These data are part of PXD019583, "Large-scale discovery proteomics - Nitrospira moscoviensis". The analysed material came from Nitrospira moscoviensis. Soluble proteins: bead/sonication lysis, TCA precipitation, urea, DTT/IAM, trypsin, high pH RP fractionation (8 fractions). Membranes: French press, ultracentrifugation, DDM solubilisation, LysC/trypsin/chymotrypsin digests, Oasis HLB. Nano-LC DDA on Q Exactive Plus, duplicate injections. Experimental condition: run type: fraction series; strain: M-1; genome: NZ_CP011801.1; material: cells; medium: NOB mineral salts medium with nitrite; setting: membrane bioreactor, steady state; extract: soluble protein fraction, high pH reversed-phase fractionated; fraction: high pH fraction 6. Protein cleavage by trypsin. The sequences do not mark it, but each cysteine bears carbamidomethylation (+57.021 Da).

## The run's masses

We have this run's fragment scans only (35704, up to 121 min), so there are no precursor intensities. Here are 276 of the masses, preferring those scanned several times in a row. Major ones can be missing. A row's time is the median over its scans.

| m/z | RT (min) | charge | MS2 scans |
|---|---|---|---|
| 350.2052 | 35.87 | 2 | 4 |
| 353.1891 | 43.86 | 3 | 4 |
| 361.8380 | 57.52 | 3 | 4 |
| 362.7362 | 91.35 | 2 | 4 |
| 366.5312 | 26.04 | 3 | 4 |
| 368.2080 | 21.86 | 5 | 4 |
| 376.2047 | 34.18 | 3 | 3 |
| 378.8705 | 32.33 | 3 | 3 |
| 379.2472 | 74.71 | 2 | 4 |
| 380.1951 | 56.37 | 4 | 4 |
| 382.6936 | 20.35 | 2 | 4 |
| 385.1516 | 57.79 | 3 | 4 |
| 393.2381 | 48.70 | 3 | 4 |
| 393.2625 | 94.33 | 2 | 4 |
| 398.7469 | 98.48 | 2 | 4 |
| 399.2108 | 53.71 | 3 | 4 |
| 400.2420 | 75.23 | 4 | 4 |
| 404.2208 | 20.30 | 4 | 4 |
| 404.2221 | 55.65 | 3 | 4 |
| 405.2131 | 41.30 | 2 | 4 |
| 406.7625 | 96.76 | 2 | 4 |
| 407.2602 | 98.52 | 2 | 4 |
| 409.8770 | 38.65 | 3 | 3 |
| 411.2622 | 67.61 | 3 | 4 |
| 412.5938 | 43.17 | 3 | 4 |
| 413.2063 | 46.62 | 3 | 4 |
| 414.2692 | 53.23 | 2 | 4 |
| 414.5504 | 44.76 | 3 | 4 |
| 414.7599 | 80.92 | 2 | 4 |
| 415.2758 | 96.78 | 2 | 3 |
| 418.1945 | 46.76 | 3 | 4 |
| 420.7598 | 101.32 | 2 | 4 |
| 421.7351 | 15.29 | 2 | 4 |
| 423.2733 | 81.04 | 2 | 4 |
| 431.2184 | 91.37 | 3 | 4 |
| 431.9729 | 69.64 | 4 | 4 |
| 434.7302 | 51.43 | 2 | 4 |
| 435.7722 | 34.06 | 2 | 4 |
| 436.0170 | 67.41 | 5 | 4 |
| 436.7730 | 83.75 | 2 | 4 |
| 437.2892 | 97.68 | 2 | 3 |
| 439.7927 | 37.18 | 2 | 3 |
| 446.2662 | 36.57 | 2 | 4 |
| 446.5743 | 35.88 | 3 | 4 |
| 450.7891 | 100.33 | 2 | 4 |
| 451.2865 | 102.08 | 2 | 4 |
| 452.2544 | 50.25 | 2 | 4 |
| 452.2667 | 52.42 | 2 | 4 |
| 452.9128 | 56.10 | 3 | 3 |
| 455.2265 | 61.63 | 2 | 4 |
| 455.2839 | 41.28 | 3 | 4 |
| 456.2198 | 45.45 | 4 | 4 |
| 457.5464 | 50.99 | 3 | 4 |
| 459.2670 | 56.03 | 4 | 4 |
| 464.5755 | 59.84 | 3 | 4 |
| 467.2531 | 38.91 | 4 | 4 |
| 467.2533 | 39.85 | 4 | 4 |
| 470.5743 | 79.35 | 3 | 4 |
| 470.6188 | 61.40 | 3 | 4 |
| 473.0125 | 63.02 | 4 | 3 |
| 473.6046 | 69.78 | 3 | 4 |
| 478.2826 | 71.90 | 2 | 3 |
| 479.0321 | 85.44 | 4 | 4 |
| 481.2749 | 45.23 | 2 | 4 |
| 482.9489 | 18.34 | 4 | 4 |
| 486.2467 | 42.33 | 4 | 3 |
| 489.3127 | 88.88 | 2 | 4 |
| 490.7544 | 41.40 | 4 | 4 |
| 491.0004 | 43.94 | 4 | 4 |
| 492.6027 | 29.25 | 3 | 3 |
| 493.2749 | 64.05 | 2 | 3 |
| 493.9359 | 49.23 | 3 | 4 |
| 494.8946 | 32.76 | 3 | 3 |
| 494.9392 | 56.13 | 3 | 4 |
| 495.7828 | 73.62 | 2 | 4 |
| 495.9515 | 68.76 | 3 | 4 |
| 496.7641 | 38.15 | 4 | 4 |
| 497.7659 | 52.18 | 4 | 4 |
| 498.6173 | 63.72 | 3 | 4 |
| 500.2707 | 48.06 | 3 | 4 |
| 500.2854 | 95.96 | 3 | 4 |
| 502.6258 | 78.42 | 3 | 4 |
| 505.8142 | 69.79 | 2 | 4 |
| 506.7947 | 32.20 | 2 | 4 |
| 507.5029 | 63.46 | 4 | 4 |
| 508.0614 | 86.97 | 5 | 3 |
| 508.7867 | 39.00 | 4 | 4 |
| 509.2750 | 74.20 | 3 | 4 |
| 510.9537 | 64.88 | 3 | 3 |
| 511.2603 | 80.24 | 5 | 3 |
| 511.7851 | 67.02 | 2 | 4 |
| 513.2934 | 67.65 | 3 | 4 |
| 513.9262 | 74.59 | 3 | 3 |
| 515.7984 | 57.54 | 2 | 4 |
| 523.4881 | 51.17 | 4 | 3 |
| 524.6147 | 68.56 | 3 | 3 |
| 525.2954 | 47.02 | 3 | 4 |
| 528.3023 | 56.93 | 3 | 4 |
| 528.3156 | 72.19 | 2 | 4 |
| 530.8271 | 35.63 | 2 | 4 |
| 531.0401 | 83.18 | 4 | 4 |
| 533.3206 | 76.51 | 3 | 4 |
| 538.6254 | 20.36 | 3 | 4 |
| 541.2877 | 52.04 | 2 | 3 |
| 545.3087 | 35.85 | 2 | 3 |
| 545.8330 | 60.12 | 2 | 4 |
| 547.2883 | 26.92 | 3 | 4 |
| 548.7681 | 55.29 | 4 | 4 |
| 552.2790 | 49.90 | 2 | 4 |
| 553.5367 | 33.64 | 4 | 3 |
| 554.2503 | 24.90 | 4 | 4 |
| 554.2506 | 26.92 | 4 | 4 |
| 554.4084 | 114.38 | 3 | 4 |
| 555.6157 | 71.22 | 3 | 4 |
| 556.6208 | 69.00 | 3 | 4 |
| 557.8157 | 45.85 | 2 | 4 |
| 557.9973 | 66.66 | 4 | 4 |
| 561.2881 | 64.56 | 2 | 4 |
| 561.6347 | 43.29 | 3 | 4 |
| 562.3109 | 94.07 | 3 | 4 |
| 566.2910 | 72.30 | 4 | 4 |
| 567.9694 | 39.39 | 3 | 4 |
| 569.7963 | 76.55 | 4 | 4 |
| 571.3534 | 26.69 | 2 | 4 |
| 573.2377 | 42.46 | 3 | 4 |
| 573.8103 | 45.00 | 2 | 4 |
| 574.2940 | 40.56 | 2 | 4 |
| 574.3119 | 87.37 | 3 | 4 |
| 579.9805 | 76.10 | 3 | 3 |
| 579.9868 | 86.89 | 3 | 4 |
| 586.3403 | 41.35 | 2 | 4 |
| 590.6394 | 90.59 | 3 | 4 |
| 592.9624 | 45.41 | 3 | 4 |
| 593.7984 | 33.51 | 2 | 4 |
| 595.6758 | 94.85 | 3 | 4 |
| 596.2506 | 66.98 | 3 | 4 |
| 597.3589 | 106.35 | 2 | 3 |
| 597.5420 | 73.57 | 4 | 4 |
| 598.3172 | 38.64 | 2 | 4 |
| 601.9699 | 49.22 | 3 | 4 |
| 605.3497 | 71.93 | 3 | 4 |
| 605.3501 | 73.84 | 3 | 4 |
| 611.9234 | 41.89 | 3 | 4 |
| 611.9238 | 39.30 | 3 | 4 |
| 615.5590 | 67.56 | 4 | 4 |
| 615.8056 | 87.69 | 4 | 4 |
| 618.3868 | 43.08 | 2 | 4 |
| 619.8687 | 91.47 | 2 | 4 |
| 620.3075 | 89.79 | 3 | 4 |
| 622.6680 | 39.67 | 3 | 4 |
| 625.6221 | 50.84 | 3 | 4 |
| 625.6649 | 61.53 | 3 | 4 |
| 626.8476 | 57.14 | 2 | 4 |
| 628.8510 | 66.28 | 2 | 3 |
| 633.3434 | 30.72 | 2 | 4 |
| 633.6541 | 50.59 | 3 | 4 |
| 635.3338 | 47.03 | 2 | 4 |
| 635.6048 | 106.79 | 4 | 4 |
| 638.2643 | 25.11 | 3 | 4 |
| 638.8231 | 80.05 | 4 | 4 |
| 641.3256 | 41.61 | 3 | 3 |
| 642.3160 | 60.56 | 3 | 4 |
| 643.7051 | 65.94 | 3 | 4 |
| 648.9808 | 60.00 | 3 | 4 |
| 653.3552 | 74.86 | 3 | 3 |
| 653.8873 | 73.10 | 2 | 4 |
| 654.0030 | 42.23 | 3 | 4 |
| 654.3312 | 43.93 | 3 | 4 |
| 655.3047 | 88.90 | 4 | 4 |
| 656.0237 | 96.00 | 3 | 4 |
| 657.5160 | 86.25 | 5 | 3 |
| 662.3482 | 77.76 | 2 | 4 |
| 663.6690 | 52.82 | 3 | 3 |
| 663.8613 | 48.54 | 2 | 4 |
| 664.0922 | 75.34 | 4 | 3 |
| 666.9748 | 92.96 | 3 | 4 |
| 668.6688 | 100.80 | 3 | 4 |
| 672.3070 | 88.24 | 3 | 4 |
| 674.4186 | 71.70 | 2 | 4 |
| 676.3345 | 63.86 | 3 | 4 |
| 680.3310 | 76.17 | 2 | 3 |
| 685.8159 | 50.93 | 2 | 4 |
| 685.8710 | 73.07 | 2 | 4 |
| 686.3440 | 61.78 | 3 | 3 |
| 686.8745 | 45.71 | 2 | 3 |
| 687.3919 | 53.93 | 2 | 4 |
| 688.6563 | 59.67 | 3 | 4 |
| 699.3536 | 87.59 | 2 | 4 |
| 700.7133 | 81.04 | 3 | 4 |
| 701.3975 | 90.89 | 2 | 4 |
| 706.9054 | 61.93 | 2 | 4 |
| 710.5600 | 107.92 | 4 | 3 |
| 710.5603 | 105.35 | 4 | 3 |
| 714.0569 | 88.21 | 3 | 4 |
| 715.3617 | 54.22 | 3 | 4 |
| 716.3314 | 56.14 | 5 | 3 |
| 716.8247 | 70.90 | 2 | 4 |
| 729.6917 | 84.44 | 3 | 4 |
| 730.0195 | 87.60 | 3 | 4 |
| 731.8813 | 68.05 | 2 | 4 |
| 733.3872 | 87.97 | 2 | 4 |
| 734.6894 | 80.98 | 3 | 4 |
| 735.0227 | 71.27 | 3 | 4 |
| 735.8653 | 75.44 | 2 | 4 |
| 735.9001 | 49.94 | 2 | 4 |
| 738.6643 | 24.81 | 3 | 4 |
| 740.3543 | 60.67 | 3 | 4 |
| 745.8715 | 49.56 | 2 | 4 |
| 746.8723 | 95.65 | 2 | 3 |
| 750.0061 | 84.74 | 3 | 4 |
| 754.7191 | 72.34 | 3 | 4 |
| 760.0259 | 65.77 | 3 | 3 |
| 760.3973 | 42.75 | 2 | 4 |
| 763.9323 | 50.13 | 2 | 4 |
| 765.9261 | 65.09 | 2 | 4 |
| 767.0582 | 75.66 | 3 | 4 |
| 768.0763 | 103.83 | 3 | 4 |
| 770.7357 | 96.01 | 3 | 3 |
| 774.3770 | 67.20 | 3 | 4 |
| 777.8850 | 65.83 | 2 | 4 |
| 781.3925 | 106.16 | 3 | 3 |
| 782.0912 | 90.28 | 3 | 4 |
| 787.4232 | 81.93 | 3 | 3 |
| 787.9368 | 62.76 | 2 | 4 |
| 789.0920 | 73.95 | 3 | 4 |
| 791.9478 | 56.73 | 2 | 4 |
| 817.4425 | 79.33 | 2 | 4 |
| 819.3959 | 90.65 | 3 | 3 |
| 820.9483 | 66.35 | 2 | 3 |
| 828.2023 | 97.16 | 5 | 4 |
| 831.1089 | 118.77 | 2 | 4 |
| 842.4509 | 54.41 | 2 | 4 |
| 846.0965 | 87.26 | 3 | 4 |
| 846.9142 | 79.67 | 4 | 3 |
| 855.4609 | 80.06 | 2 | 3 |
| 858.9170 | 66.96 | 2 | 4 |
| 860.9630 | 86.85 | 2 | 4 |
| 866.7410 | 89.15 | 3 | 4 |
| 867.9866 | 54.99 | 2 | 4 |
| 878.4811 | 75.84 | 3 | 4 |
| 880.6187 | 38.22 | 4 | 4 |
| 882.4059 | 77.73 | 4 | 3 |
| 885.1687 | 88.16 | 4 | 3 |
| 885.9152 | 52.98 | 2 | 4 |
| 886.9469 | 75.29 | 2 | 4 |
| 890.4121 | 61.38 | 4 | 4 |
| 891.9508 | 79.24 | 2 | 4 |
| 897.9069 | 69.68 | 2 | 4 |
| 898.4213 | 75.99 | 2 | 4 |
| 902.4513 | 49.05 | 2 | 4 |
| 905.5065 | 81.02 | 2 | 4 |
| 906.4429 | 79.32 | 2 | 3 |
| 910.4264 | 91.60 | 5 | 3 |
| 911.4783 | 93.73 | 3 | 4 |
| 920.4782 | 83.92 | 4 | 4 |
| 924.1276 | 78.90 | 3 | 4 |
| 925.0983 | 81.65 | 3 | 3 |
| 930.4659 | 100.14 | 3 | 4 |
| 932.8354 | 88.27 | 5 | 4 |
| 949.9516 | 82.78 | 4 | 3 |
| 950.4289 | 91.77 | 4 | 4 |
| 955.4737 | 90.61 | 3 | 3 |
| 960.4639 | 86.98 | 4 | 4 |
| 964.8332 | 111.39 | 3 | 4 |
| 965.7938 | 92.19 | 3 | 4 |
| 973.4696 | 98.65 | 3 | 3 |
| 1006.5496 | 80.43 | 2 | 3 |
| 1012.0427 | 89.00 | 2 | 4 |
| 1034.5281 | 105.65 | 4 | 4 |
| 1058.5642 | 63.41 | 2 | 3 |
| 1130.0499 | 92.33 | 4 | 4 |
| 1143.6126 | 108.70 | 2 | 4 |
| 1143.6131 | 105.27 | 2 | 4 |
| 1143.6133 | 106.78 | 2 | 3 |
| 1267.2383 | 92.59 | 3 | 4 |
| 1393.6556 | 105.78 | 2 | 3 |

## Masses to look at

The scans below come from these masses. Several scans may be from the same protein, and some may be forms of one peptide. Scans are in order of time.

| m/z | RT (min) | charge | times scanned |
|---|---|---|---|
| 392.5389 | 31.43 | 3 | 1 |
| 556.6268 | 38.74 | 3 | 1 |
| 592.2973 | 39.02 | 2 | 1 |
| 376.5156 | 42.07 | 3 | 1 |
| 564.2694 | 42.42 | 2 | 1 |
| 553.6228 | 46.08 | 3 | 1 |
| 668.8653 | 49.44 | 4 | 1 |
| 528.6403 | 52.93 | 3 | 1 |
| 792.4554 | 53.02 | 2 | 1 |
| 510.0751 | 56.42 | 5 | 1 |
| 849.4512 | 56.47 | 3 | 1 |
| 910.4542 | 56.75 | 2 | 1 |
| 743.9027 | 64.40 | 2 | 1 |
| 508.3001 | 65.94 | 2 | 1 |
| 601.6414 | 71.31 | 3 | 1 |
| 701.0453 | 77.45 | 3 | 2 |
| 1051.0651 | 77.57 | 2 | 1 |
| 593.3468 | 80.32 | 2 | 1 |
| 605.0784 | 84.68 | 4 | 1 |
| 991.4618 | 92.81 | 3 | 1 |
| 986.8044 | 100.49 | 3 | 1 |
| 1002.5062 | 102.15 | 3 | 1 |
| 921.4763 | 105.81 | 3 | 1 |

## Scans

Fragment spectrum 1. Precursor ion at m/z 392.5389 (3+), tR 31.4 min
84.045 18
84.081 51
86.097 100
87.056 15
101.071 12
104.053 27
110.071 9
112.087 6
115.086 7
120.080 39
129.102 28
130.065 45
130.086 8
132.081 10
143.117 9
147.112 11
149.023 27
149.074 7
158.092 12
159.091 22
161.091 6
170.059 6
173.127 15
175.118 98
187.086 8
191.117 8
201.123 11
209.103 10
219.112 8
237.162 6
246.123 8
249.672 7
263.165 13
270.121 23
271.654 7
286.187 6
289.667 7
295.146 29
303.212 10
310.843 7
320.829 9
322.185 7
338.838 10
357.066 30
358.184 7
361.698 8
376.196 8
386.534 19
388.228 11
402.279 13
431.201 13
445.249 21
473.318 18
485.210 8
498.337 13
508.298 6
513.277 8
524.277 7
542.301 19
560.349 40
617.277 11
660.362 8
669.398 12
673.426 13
Peak annotations: 175.118 y1, 388.228 y3, 445.249 y4, 542.301 y5, 271.654 y5²⁺, 524.277 y8²⁺, 158.092 y1-NH3, 431.201 b3-NH3, 617.277 b4-NH3, 101.071 a1, 386.534 precursor-H2O³⁺, 84.045 immonium Q-NH3, 87.056 immonium N, 112.087 immonium R-NH3, 159.091 immonium W
Proposed sequence: QYRWPGNVR [99%]
Protein: Acetoacetate metabolism regulatory protein AtoC (atoC, A0A0K2G9H9)

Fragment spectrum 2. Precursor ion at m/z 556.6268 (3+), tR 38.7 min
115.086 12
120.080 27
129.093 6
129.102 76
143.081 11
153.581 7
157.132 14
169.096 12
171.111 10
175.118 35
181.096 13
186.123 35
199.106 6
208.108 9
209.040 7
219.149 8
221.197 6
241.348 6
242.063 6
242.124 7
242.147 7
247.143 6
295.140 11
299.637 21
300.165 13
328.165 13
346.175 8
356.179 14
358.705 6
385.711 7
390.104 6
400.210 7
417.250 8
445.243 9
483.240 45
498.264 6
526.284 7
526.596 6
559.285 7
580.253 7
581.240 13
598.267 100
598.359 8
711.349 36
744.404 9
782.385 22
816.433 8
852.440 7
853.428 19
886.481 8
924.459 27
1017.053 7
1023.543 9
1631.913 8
Peak annotations: none
Proposed sequence: no peptide assigned

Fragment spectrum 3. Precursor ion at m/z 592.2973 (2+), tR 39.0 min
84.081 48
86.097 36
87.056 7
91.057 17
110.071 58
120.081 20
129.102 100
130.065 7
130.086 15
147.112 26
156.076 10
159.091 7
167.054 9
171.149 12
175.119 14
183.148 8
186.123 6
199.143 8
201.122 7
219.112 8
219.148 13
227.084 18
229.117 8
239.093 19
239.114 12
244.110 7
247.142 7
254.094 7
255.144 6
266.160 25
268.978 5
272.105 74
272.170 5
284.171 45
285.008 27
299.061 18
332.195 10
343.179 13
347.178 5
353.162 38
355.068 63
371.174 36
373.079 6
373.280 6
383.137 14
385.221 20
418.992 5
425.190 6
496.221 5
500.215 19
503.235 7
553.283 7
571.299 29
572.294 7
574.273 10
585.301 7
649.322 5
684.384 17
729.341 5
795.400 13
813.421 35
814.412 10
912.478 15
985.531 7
Peak annotations: none
Proposed sequence: no reliable match

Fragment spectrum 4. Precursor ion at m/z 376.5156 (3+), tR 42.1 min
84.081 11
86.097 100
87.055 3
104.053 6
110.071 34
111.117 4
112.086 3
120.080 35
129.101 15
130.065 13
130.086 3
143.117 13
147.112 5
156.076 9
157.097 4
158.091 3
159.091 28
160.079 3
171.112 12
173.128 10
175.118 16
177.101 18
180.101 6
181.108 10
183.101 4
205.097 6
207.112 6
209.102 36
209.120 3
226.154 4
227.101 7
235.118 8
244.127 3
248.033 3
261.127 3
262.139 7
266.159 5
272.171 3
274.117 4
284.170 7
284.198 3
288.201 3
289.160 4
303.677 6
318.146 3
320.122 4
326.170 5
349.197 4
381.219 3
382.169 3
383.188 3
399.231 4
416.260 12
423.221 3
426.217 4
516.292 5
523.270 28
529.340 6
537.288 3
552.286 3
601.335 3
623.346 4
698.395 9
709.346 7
Peak annotations: 175.118 y1, 289.160 y2, 426.217 y3, 523.270 y4, 262.139 y4²⁺, 709.346 y5, 157.097 b2, 158.091 y1-NH3, 205.097 y3-NH3²⁺, 129.101 a2, 320.122 internal GFD, 87.055 immonium N, 110.071 immonium H, 112.086 immonium R-NH3, 120.080 immonium F, 159.091 immonium W
Proposed sequence: VGFDWPHNR [99%]
Protein: Nucleoside triphosphate pyrophosphohydrolase (mazG, A0A0K2G994)

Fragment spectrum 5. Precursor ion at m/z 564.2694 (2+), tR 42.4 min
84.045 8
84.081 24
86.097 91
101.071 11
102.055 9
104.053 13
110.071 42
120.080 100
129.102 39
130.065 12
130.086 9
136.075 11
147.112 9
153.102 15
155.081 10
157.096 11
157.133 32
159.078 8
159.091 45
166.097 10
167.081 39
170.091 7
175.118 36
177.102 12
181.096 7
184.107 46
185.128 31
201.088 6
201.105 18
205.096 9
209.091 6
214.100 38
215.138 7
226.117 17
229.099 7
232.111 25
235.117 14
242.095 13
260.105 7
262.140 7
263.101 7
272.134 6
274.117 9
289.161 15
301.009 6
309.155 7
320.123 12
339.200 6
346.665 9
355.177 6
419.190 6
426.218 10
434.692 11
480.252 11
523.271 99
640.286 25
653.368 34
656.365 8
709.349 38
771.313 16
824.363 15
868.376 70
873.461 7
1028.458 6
The same neutral mass as scan 4, in a different charge state and at about the same time. The peaks in common include that scan's b2, y1, y2, y3, y4, y4²⁺ and y5.
Peak annotations: 175.118 y1, 289.161 y2, 426.218 y3, 523.271 y4, 262.140 y4²⁺, 709.349 y5, 355.177 y5²⁺, 1028.458 y8, 157.096 b2, 419.190 b4, 272.134 y2-NH3, 346.665 y5-NH3²⁺, 129.102 a2, 320.123 internal GFD, 110.071 immonium H, 120.080 immonium F, 159.091 immonium W
Proposed sequence: VGFDWPHNR [99%]
Protein: Nucleoside triphosphate pyrophosphohydrolase (mazG, A0A0K2G994)

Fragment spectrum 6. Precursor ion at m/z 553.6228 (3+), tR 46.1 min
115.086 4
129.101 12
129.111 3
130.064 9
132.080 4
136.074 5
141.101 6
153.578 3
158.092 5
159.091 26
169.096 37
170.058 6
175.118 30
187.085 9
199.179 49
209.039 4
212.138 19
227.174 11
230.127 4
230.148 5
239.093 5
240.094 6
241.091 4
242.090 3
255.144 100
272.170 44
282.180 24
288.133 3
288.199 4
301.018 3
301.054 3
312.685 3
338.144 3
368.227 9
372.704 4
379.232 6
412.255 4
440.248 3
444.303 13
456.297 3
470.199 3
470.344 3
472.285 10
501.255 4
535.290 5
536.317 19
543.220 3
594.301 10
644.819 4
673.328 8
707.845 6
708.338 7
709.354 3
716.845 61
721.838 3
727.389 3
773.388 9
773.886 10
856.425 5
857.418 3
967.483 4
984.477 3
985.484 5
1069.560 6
Peak annotations: 175.118 y1, 444.303 y3, 372.704 y6²⁺, 501.255 y8²⁺, 594.301 y9²⁺, 644.819 y10²⁺, 673.328 y11²⁺, 716.845 y12²⁺, 773.388 y13²⁺, 227.174 b2, 158.092 y1-NH3, 727.389 y6-NH3, 856.425 y7-NH3, 984.477 y8-NH3, 707.845 y12-H2O²⁺, 708.338 y12-NH3²⁺, 199.179 a2, 159.091 immonium W, 773.886 y13²⁺ iso1
Proposed sequence: LLSGTWQEQGDLRR [99%]
Protein: Undecaprenyl-diphosphatase (uppP, A0A0K2G9W9)

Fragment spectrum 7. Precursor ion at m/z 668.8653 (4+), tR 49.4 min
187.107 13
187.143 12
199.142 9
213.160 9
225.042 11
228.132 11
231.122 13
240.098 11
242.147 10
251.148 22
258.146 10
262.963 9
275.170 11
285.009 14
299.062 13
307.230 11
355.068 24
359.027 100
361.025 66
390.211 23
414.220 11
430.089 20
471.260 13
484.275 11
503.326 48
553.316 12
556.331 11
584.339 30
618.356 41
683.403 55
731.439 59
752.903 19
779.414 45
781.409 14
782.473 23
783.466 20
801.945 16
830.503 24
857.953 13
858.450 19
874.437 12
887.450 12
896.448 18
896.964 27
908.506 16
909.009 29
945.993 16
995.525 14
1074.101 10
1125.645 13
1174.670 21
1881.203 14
Peak annotations: 503.326 y4, 618.356 y5, 731.439 y6, 830.503 y7, 752.903 y13²⁺, 896.448 y16²⁺, 945.993 y17²⁺, 995.525 y18²⁺, 471.260 b5, 584.339 b6, 683.403 b7, 782.473 b8, 857.953 b17²⁺, 779.414 y14-H2O²⁺, 887.450 y16-H2O²⁺, 228.132 internal AGV, 858.450 b17²⁺ iso1
Proposed sequence: KAGVDLVVVDTAHGHSQQVLDTVKR [90%]
Protein: Inosine-5'-monophosphate dehydrogenase (guaB, A0A0K2G9X3)

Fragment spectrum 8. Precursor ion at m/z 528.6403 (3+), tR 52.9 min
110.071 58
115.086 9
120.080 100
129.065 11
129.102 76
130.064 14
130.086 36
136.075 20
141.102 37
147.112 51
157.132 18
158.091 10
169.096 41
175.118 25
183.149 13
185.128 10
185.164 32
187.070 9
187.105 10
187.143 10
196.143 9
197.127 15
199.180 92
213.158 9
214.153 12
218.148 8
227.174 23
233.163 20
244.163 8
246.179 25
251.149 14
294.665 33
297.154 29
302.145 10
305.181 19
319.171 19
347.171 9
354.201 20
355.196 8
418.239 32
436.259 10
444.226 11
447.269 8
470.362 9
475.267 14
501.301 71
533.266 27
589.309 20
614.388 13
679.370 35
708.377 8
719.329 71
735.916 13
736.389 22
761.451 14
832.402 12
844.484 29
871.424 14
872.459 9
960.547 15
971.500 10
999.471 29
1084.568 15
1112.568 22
Peak annotations: 147.112 y1, 246.179 y2, 244.163 y4²⁺, 844.484 y7, 679.370 y12²⁺, 735.916 y13²⁺, 227.174 b2, 129.102 y1-H2O, 130.086 y1-NH3, 199.180 a2
Proposed sequence: IIAATNRDLEQLVK [90%]
Protein: Acetoacetate metabolism regulatory protein AtoC (atoC, A0A0K2G9H9)
Probable co-eluting peptide: QILHNFIGEDVSGR, 3+, precursor 528.94. Ions: 175.118 y1, 319.171 y3, 418.239 y4, 533.266 y5, 719.329 y7

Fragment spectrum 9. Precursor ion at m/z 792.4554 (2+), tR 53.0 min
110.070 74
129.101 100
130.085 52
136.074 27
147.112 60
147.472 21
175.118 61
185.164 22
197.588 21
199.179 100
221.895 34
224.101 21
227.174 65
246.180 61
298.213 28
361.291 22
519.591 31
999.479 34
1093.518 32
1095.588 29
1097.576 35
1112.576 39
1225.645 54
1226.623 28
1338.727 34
Same neutral mass as scan 8, in a different charge state and at about the same time. The peaks in common include scan 8's b2, y1 and y2.
Peak annotations: 147.112 y1, 246.180 y2, 227.174 b2, 298.213 b3, 1225.645 b11, 1338.727 b12, 129.101 y1-H2O, 130.085 y1-NH3, 199.179 a2
Proposed sequence: IIAATNRDLEQLVK [90%]
Protein: Acetoacetate metabolism regulatory protein AtoC (atoC, A0A0K2G9H9)

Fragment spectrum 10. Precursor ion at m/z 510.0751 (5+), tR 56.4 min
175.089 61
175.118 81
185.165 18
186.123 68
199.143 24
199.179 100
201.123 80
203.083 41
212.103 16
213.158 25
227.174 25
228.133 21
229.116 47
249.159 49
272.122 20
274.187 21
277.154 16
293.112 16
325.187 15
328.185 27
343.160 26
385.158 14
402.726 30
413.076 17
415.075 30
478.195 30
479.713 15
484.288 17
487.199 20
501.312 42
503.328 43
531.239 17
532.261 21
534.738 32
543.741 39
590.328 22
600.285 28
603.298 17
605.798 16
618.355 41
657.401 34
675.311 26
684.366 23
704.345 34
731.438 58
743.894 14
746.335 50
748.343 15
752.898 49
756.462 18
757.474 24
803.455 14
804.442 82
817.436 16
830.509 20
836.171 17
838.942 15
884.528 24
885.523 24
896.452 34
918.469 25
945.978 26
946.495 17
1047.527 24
Peak annotations: 175.118 y1, 503.328 y4, 618.355 y5, 731.438 y6, 830.509 y7, 684.366 y12²⁺, 752.898 y13²⁺, 838.942 y15²⁺, 896.452 y16²⁺, 228.133 b3, 343.160 b4, 743.894 y13-H2O²⁺, 272.122 internal GVD, 328.185 internal VDL
Proposed sequence: AGVDLVVVDTAHGHSQQVLDTVKR at M+2 [99%]
Protein: Inosine-5'-monophosphate dehydrogenase (guaB, A0A0K2G9X3)

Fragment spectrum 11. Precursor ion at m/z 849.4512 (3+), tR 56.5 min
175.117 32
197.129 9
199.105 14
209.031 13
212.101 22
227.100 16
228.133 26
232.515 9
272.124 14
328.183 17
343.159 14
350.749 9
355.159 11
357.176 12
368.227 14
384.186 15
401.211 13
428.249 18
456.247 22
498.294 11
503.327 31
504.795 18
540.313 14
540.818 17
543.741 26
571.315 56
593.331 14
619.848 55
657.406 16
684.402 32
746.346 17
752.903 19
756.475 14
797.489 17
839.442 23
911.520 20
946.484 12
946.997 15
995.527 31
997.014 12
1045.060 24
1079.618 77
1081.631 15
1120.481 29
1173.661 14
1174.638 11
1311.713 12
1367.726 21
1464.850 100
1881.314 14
Peak annotations: 175.117 y1, 503.327 y4, 1173.661 y10, 1367.726 y12, 752.903 y13²⁺, 995.527 y18²⁺, 1045.060 y19²⁺, 228.133 b3, 343.159 b4, 456.247 b5, 428.249 a5, 272.124 internal GVD, 328.183 internal VDL
Proposed sequence: AGVDLVVVDTAHGHSQQVLDTVKR at M+2 [90%]
Protein: Inosine-5'-monophosphate dehydrogenase (guaB, A0A0K2G9X3)

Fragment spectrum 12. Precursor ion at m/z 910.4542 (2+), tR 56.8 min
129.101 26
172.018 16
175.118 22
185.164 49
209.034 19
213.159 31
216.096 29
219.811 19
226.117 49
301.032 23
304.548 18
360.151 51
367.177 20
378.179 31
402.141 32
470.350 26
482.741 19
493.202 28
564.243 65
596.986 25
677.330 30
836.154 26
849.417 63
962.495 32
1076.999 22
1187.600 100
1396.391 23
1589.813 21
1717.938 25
Peak annotations: 378.179 y3, 493.202 y4, 564.243 y5, 677.330 y6, 849.417 y8, 962.495 y9, 1187.600 y11, 213.159 b2, 129.101 y1-H2O, 185.164 a2, 216.096 internal SGA, 226.117 internal PQ
Proposed sequence: IVSGAGM[+15.9949]PQLTAIADCAK at M+1 [90%]
Protein: Inosine-5'-monophosphate dehydrogenase (guaB, A0A0K2G9X3)

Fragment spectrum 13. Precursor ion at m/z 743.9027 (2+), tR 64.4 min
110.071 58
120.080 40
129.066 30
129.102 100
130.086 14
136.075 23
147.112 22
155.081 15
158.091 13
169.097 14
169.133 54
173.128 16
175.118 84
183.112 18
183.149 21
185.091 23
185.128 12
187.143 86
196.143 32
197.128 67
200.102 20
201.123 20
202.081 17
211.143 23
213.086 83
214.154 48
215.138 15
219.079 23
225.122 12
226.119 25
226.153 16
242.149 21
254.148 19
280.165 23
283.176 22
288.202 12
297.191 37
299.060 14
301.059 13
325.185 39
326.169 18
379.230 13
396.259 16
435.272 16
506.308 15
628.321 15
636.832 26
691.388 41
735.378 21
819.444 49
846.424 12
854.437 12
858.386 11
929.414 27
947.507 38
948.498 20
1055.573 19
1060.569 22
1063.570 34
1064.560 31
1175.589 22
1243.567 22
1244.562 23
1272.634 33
Peak annotations: 175.118 y1, 288.202 y2, 435.272 y3, 506.308 y4, 691.388 y6, 819.444 y7, 947.507 y8, 636.832 y11²⁺, 215.138 b2, 158.091 y1-NH3, 628.321 y11-NH3²⁺, 197.128 b2-H2O, 187.143 a2, 735.378 precursor-NH3²⁺, 326.169 internal IPD, 120.080 immonium F
Proposed sequence: TIPDLQQNAAFIR [99%]
Protein: Inosine-5'-monophosphate dehydrogenase (guaB, A0A0K2G9X3)

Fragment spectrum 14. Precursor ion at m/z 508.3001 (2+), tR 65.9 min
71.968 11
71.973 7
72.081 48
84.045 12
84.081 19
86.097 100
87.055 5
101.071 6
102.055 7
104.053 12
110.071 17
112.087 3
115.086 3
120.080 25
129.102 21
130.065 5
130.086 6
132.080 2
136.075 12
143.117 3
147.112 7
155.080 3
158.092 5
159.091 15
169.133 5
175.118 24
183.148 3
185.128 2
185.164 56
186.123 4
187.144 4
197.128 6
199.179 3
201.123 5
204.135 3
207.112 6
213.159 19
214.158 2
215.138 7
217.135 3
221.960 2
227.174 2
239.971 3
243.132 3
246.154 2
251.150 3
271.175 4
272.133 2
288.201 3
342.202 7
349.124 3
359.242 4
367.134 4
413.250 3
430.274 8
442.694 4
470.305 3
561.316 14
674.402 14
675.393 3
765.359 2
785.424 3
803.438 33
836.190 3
Peak annotations: 175.118 y1, 288.201 y2, 359.242 y3, 430.274 y4, 561.316 y5, 674.402 y6, 803.438 y7, 213.159 b2, 342.202 b3, 158.092 y1-NH3, 271.175 y2-NH3, 413.250 y4-NH3, 785.424 y7-H2O, 185.164 a2, 185.128 internal AL, 215.138 internal EL-CO, 243.132 internal EL, 72.081 immonium V, 84.045 immonium E-H2O, 86.097 immonium L/I, 102.055 immonium E, 104.053 immonium M, 112.087 immonium R-NH3
Proposed sequence: LVELMAALR [99%]
Protein: Nucleoside triphosphate pyrophosphohydrolase (mazG, A0A0K2G994)

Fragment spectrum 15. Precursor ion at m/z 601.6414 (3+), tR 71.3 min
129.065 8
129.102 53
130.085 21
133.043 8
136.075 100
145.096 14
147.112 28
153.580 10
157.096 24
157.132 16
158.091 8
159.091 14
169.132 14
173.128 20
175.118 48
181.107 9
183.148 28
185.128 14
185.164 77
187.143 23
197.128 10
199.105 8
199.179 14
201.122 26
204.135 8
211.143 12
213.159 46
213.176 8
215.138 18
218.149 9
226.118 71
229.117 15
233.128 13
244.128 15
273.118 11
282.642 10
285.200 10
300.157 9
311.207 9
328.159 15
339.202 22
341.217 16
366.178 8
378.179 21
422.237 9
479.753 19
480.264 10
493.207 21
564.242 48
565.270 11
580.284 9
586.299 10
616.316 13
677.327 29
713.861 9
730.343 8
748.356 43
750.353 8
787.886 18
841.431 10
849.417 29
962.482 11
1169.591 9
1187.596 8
Peak annotations: 147.112 y1, 218.149 y2, 378.179 y3, 493.207 y4, 564.242 y5, 677.327 y6, 748.356 y7, 849.417 y8, 962.482 y9, 1187.596 y11, 213.159 b2, 616.316 b7, 841.431 b9, 129.102 y1-H2O, 130.085 y1-NH3, 201.122 y2-NH3, 730.343 y7-H2O, 366.178 y7-NH3²⁺, 1169.591 y11-H2O, 339.202 b4-H2O, 185.164 a2, 226.118 internal VSG-H2O, 244.128 internal VSG, 273.118 internal SGAG, 300.157 internal IAD, 133.043 immonium C(cam)
Proposed sequence: IVSGAGMPQLTAIADCAK [99%]
Protein: Inosine-5'-monophosphate dehydrogenase (guaB, A0A0K2G9X3)

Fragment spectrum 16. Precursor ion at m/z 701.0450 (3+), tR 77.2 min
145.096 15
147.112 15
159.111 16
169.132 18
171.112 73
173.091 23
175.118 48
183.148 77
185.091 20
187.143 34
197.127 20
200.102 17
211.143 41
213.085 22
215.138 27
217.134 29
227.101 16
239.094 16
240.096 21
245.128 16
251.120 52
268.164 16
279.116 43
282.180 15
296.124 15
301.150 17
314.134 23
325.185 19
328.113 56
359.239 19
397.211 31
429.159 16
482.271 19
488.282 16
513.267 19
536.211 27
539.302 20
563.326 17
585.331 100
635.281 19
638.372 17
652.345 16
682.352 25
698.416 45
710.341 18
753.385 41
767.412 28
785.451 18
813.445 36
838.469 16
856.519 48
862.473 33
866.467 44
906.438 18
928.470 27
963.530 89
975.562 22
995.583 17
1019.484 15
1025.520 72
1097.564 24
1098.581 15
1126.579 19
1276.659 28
Peak annotations: 175.118 y1, 359.239 y3, 488.282 y4, 585.331 y5, 698.416 y6, 813.445 y7, 928.470 y8, 1025.520 y9, 513.267 y9²⁺, 1126.579 y10, 171.112 b2, 652.345 b7, 862.473 b9, 975.562 b10, 268.164 internal GPL, 296.124 internal TPD-H2O, 314.134 internal TPD, 328.113 internal PDD, 429.159 internal TPDD
Proposed sequence: AVSLSHGPLLTPDDLPEAIR [99%]
Protein: Acetoacetate metabolism regulatory protein AtoC (atoC, A0A0K2G9H9)
Probable co-eluting peptide: RGPIEEALMGAPIADPTDPVEVGHVAR, 4+, precursor 700.11. Ions: 539.302 y5, 638.372 y6, 682.352 b6, 753.385 b7, 767.412 y7, 866.467 b8, 963.530 y9, 1276.659 y12

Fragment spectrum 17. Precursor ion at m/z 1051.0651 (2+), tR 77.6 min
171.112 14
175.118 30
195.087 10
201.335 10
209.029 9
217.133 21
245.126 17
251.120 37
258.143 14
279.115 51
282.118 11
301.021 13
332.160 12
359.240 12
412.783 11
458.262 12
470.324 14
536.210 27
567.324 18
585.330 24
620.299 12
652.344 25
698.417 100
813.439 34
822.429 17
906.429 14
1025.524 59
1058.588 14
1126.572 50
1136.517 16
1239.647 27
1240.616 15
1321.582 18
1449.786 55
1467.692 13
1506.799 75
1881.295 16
Same neutral mass as scan 16, in a different charge state and at about the same time. Shared peaks include that scan's b7, y1, y3, y5, y6, y7, y9 and y10.
Peak annotations: 175.118 y1, 359.240 y3, 585.330 y5, 698.417 y6, 813.439 y7, 1025.524 y9, 1126.572 y10, 1239.647 y11, 1449.786 y13, 1506.799 y14, 822.429 y15²⁺, 171.112 b2, 258.143 b3, 458.262 b5, 652.344 b7, 567.324 y5-H2O, 1058.588 b11-H2O, 195.087 internal HG, 282.118 internal SHG
Proposed sequence: AVSLSHGPLLTPDDLPEAIR [99%]
Protein: Acetoacetate metabolism regulatory protein AtoC (atoC, A0A0K2G9H9)

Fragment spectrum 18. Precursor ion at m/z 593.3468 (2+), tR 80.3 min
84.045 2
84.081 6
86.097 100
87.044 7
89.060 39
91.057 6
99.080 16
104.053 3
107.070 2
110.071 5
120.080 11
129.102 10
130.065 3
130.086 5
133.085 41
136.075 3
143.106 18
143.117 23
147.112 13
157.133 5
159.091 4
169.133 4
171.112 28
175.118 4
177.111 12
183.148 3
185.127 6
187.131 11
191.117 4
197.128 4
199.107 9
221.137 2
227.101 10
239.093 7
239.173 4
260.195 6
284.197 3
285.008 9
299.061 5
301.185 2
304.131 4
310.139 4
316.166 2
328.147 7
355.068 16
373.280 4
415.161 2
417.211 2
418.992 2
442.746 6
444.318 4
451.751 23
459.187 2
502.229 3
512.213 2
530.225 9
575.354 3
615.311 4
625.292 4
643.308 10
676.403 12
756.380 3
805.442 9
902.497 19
Peak annotations: 147.112 y1, 260.195 y2, 373.280 y3, 444.318 y4, 575.354 y5, 676.403 y6, 805.442 y7, 902.497 y8, 451.751 y8²⁺, 171.112 b2, 284.197 b3, 129.102 y1-H2O, 130.086 y1-NH3, 442.746 y8-H2O²⁺, 143.117 a2, 157.133 internal AL-CO, 185.127 internal AL, 199.107 internal PE-CO, 227.101 internal PE, 304.131 internal TMA, 310.139 internal PET-H2O, 316.166 internal MAL, 328.147 internal PET, 417.211 internal TMAL, 459.187 internal PETM, 530.225 internal PETMA, 643.308 internal PETMAL, 84.045 immonium E-H2O, 84.081 immonium K-NH3, 86.097 immonium L/I, 104.053 immonium M
Proposed sequence: GLLPETMALLK [99%]
Protein: Acetoacetate metabolism regulatory protein AtoC (atoC, A0A0K2G9H9)

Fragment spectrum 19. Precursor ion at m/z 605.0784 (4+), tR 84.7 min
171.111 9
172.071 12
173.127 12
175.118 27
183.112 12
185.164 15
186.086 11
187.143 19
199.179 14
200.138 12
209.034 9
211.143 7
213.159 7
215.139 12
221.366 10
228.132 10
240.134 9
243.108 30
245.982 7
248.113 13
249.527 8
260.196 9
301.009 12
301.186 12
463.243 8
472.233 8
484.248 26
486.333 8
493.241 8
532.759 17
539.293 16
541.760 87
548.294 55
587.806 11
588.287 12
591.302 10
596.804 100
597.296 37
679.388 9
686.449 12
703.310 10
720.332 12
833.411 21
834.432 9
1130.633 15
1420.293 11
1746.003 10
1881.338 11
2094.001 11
Peak annotations: 260.196 y2, 187.143 y3²⁺, 1130.633 y11, 679.388 y13²⁺, 720.332 b6, 833.411 b7, 587.806 b11²⁺, 248.113 b2-H2O, 703.310 b6-NH3
Proposed sequence: QHPDLELVAGNIATAEAAKDLLK [90%]
Protein: Inosine-5'-monophosphate dehydrogenase (guaB, A0A0K2G9X3)

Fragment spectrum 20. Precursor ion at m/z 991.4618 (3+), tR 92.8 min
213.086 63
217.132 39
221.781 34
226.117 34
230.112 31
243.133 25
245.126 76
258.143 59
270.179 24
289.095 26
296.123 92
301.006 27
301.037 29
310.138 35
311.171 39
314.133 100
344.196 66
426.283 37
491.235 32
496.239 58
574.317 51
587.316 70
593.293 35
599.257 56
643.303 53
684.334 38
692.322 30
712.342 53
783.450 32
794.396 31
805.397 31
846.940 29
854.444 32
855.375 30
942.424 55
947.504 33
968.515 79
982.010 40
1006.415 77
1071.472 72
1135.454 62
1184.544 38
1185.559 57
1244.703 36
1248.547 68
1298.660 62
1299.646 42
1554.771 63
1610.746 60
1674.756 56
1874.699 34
Peak annotations: 496.239 y4, 643.303 y5, 1006.415 y8, 1135.454 y9, 1248.547 y10, 1674.756 y14, 587.316 b5, 783.450 b7, 1185.559 b11, 593.293 b11²⁺, 1298.660 b12, 258.143 y2-H2O, 1610.746 y14-CH4SO, 1184.544 y21-H2O²⁺, 226.117 b2-H2O, 289.095 internal CGA, 296.123 internal PDT-H2O, 311.171 internal PVN, 314.133 internal PDT, 344.196 internal PFV, 599.257 internal PVNCGA
Proposed sequence: DKPFVPVNCGALPDTLLESEM[+15.9949]FGYEK [90%]
Protein: Acetoacetate metabolism regulatory protein AtoC (atoC, A0A0K2G9H9)

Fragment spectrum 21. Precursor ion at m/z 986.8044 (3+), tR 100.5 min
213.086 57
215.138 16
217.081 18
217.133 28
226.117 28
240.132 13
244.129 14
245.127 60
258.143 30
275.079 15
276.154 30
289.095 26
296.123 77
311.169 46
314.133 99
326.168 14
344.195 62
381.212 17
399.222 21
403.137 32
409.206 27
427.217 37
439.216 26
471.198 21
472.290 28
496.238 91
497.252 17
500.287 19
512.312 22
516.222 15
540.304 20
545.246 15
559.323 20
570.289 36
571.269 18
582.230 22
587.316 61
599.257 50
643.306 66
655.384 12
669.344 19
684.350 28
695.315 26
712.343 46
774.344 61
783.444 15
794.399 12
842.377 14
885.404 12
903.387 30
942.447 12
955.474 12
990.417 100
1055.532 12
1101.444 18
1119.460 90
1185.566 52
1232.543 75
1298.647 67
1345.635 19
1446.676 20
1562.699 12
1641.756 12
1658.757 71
Peak annotations: 276.154 y2, 439.216 y3, 496.238 y4, 643.306 y5, 774.344 y6, 903.387 y7, 990.417 y8, 1119.460 y9, 1232.543 y10, 1345.635 y11, 1446.676 y12, 1658.757 y14, 244.129 b2, 587.316 b5, 1185.566 b11, 1298.647 b12, 258.143 y2-H2O, 1101.444 y9-H2O, 226.117 b2-H2O, 570.289 b5-NH3, 559.323 a5, 213.086 internal PD, 215.138 internal TL, 217.081 internal DT, 217.133 internal PF-CO, 245.127 internal PF, 275.079 internal NC, 289.095 internal CGA, 296.123 internal PDT-H2O, 311.169 internal PVN, 314.133 internal PDT, 326.168 internal LPD, 344.195 internal PFV, 403.137 internal NCGA, 427.217 internal LPDT, 471.198 internal PVNC, 472.290 internal KPFV, 599.257 internal PVNCGA, 669.344 internal PDTLLE
Proposed sequence: DKPFVPVNCGALPDTLLESEMFGYEK at M+2 [99%]
Protein: Acetoacetate metabolism regulatory protein AtoC (atoC, A0A0K2G9H9)

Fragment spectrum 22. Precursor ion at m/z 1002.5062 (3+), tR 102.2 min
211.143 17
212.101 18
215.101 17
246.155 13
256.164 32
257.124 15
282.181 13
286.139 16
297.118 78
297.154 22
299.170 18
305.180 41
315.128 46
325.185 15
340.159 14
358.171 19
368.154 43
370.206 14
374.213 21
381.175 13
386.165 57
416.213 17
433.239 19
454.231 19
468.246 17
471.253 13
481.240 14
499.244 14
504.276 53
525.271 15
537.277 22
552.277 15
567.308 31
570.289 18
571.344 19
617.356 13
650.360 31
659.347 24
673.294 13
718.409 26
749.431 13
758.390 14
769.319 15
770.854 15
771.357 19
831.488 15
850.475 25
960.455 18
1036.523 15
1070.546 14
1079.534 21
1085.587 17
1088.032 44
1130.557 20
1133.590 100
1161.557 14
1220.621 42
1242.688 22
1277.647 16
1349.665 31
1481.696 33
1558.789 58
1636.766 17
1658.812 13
Peak annotations: 246.155 y2, 374.213 y3, 537.277 y4, 650.360 y5, 749.431 y6, 850.475 y7, 1133.590 y10, 1220.621 y11, 1349.665 y12, 1636.766 y15, 256.164 b3
Proposed sequence: ALAAGASAVMLGGLLAGTEESPGETVLYQAR at M+2 [90%]
Protein: Inosine-5'-monophosphate dehydrogenase (guaB, A0A0K2G9X3)
Probable co-eluting peptide: EANAIALFPGGFGTHDEGFEILTLAQTGK, 3+, precursor 1002.17. Ions: 305.180 y3, 315.128 b3, 386.165 b4, 433.239 y4, 504.276 y5, 570.289 b6, 617.356 y6, 718.409 y7, 831.488 y8

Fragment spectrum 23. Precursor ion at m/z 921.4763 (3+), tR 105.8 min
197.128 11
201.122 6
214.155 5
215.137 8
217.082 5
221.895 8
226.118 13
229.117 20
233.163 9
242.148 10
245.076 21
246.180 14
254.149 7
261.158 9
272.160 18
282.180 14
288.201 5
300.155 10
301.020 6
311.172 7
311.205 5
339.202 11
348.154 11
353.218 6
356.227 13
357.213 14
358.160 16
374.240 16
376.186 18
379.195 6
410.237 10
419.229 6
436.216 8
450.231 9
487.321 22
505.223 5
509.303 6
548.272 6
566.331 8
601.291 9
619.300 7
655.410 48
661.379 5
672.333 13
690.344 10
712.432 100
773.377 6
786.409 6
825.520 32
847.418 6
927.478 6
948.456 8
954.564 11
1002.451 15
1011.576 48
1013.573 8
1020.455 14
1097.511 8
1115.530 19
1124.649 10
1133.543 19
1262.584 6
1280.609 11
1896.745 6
Peak annotations: 246.180 y2, 374.240 y3, 487.321 y4, 655.410 y6, 712.432 y7, 825.520 y8, 954.564 y9, 1011.576 y10, 1124.649 y11, 272.160 b3, 419.229 b4, 548.272 b5, 619.300 b6, 690.344 b7, 1020.455 b11, 1133.543 b12, 1280.609 b13, 356.227 y3-H2O, 357.213 y3-NH3, 254.149 b3-H2O, 601.291 b6-H2O, 672.333 b7-H2O, 1002.451 b11-H2O, 1115.530 b12-H2O, 1262.584 b13-H2O, 197.128 internal TL-H2O, 201.122 internal LD-CO, 214.155 internal LQ-CO, 215.137 internal TL, 217.082 internal DE-CO, 226.118 internal GPA, 229.117 internal LD, 233.163 internal LF-CO, 242.148 internal LQ, 245.076 internal DE, 261.158 internal LF, 282.180 internal PAL, 300.155 internal EIG, 339.202 internal LGPA, 348.154 internal FEA, 358.160 internal LDE, 376.186 internal FLD, 410.237 internal PALQ, 505.223 internal FLDE, 509.303 internal PALQV
Proposed sequence: TGLFEAAN[+0.9840]GGTLFLDEIGELGPALQVK at M+1 [90%]
Protein: Acetoacetate metabolism regulatory protein AtoC (atoC, A0A0K2G9H9)

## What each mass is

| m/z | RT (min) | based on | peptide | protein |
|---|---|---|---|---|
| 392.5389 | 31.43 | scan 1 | QYRWPGNVR | atoC |
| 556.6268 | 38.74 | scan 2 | not assigned | - |
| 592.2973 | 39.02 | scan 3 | not assigned | - |
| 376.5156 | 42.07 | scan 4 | VGFDWPHNR | mazG |
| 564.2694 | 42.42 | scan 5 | VGFDWPHNR | mazG |
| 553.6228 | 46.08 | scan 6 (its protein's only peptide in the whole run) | LLSGTWQEQGDLRR | uppP (rests on one peptide) |
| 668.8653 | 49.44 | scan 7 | KAGVDLVVVDTAHGHSQQVLDTVKR | guaB |
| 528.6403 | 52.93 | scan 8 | IIAATNRDLEQLVK | atoC |
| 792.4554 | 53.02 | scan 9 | IIAATNRDLEQLVK | atoC |
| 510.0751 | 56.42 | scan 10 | AGVDLVVVDTAHGHSQQVLDTVKR at M+2 | guaB |
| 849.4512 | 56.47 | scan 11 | AGVDLVVVDTAHGHSQQVLDTVKR at M+2 | guaB |
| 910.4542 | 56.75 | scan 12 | IVSGAGM[+15.9949]PQLTAIADCAK at M+1 | guaB |
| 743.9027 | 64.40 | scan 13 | TIPDLQQNAAFIR | guaB |
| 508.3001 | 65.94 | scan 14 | LVELMAALR | mazG |
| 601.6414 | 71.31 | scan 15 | IVSGAGMPQLTAIADCAK | guaB |
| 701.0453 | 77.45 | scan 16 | AVSLSHGPLLTPDDLPEAIR | atoC |
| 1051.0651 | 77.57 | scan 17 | AVSLSHGPLLTPDDLPEAIR | atoC |
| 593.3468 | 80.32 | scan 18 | GLLPETMALLK | atoC |
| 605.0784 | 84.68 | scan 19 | QHPDLELVAGNIATAEAAKDLLK | guaB |
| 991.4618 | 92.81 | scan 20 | DKPFVPVNCGALPDTLLESEM[+15.9949]FGYEK | atoC |
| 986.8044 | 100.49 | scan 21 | DKPFVPVNCGALPDTLLESEMFGYEK at M+2 | atoC |
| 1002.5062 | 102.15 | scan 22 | ALAAGASAVMLGGLLAGTEESPGETVLYQAR at M+2 | guaB |
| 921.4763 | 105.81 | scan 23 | TGLFEAAN[+0.9840]GGTLFLDEIGELGPALQVK at M+1 | atoC |

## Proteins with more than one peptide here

- Scans 1, 8, 9, 16, 17, 18, 20, 21 and 23: 6 peptides of Acetoacetate metabolism regulatory protein AtoC (atoC, A0A0K2G9H9). These scans cover residues 193-218, 229-255, 280-293, 343-362 and 371-390 of its 467 residues.
- Scans 4, 5 and 14: 2 peptides of Nucleoside triphosphate pyrophosphohydrolase (mazG, A0A0K2G994). These scans cover residues 8-16 and 158-166 of its 298 residues.
- Scans 7, 10, 11, 12, 13, 15, 19 and 22: 6 peptides of Inosine-5'-monophosphate dehydrogenase (guaB, A0A0K2G9X3). These scans cover residues 238-262, 266-288, 308-325, 349-379 and 448-460 of its 488 residues.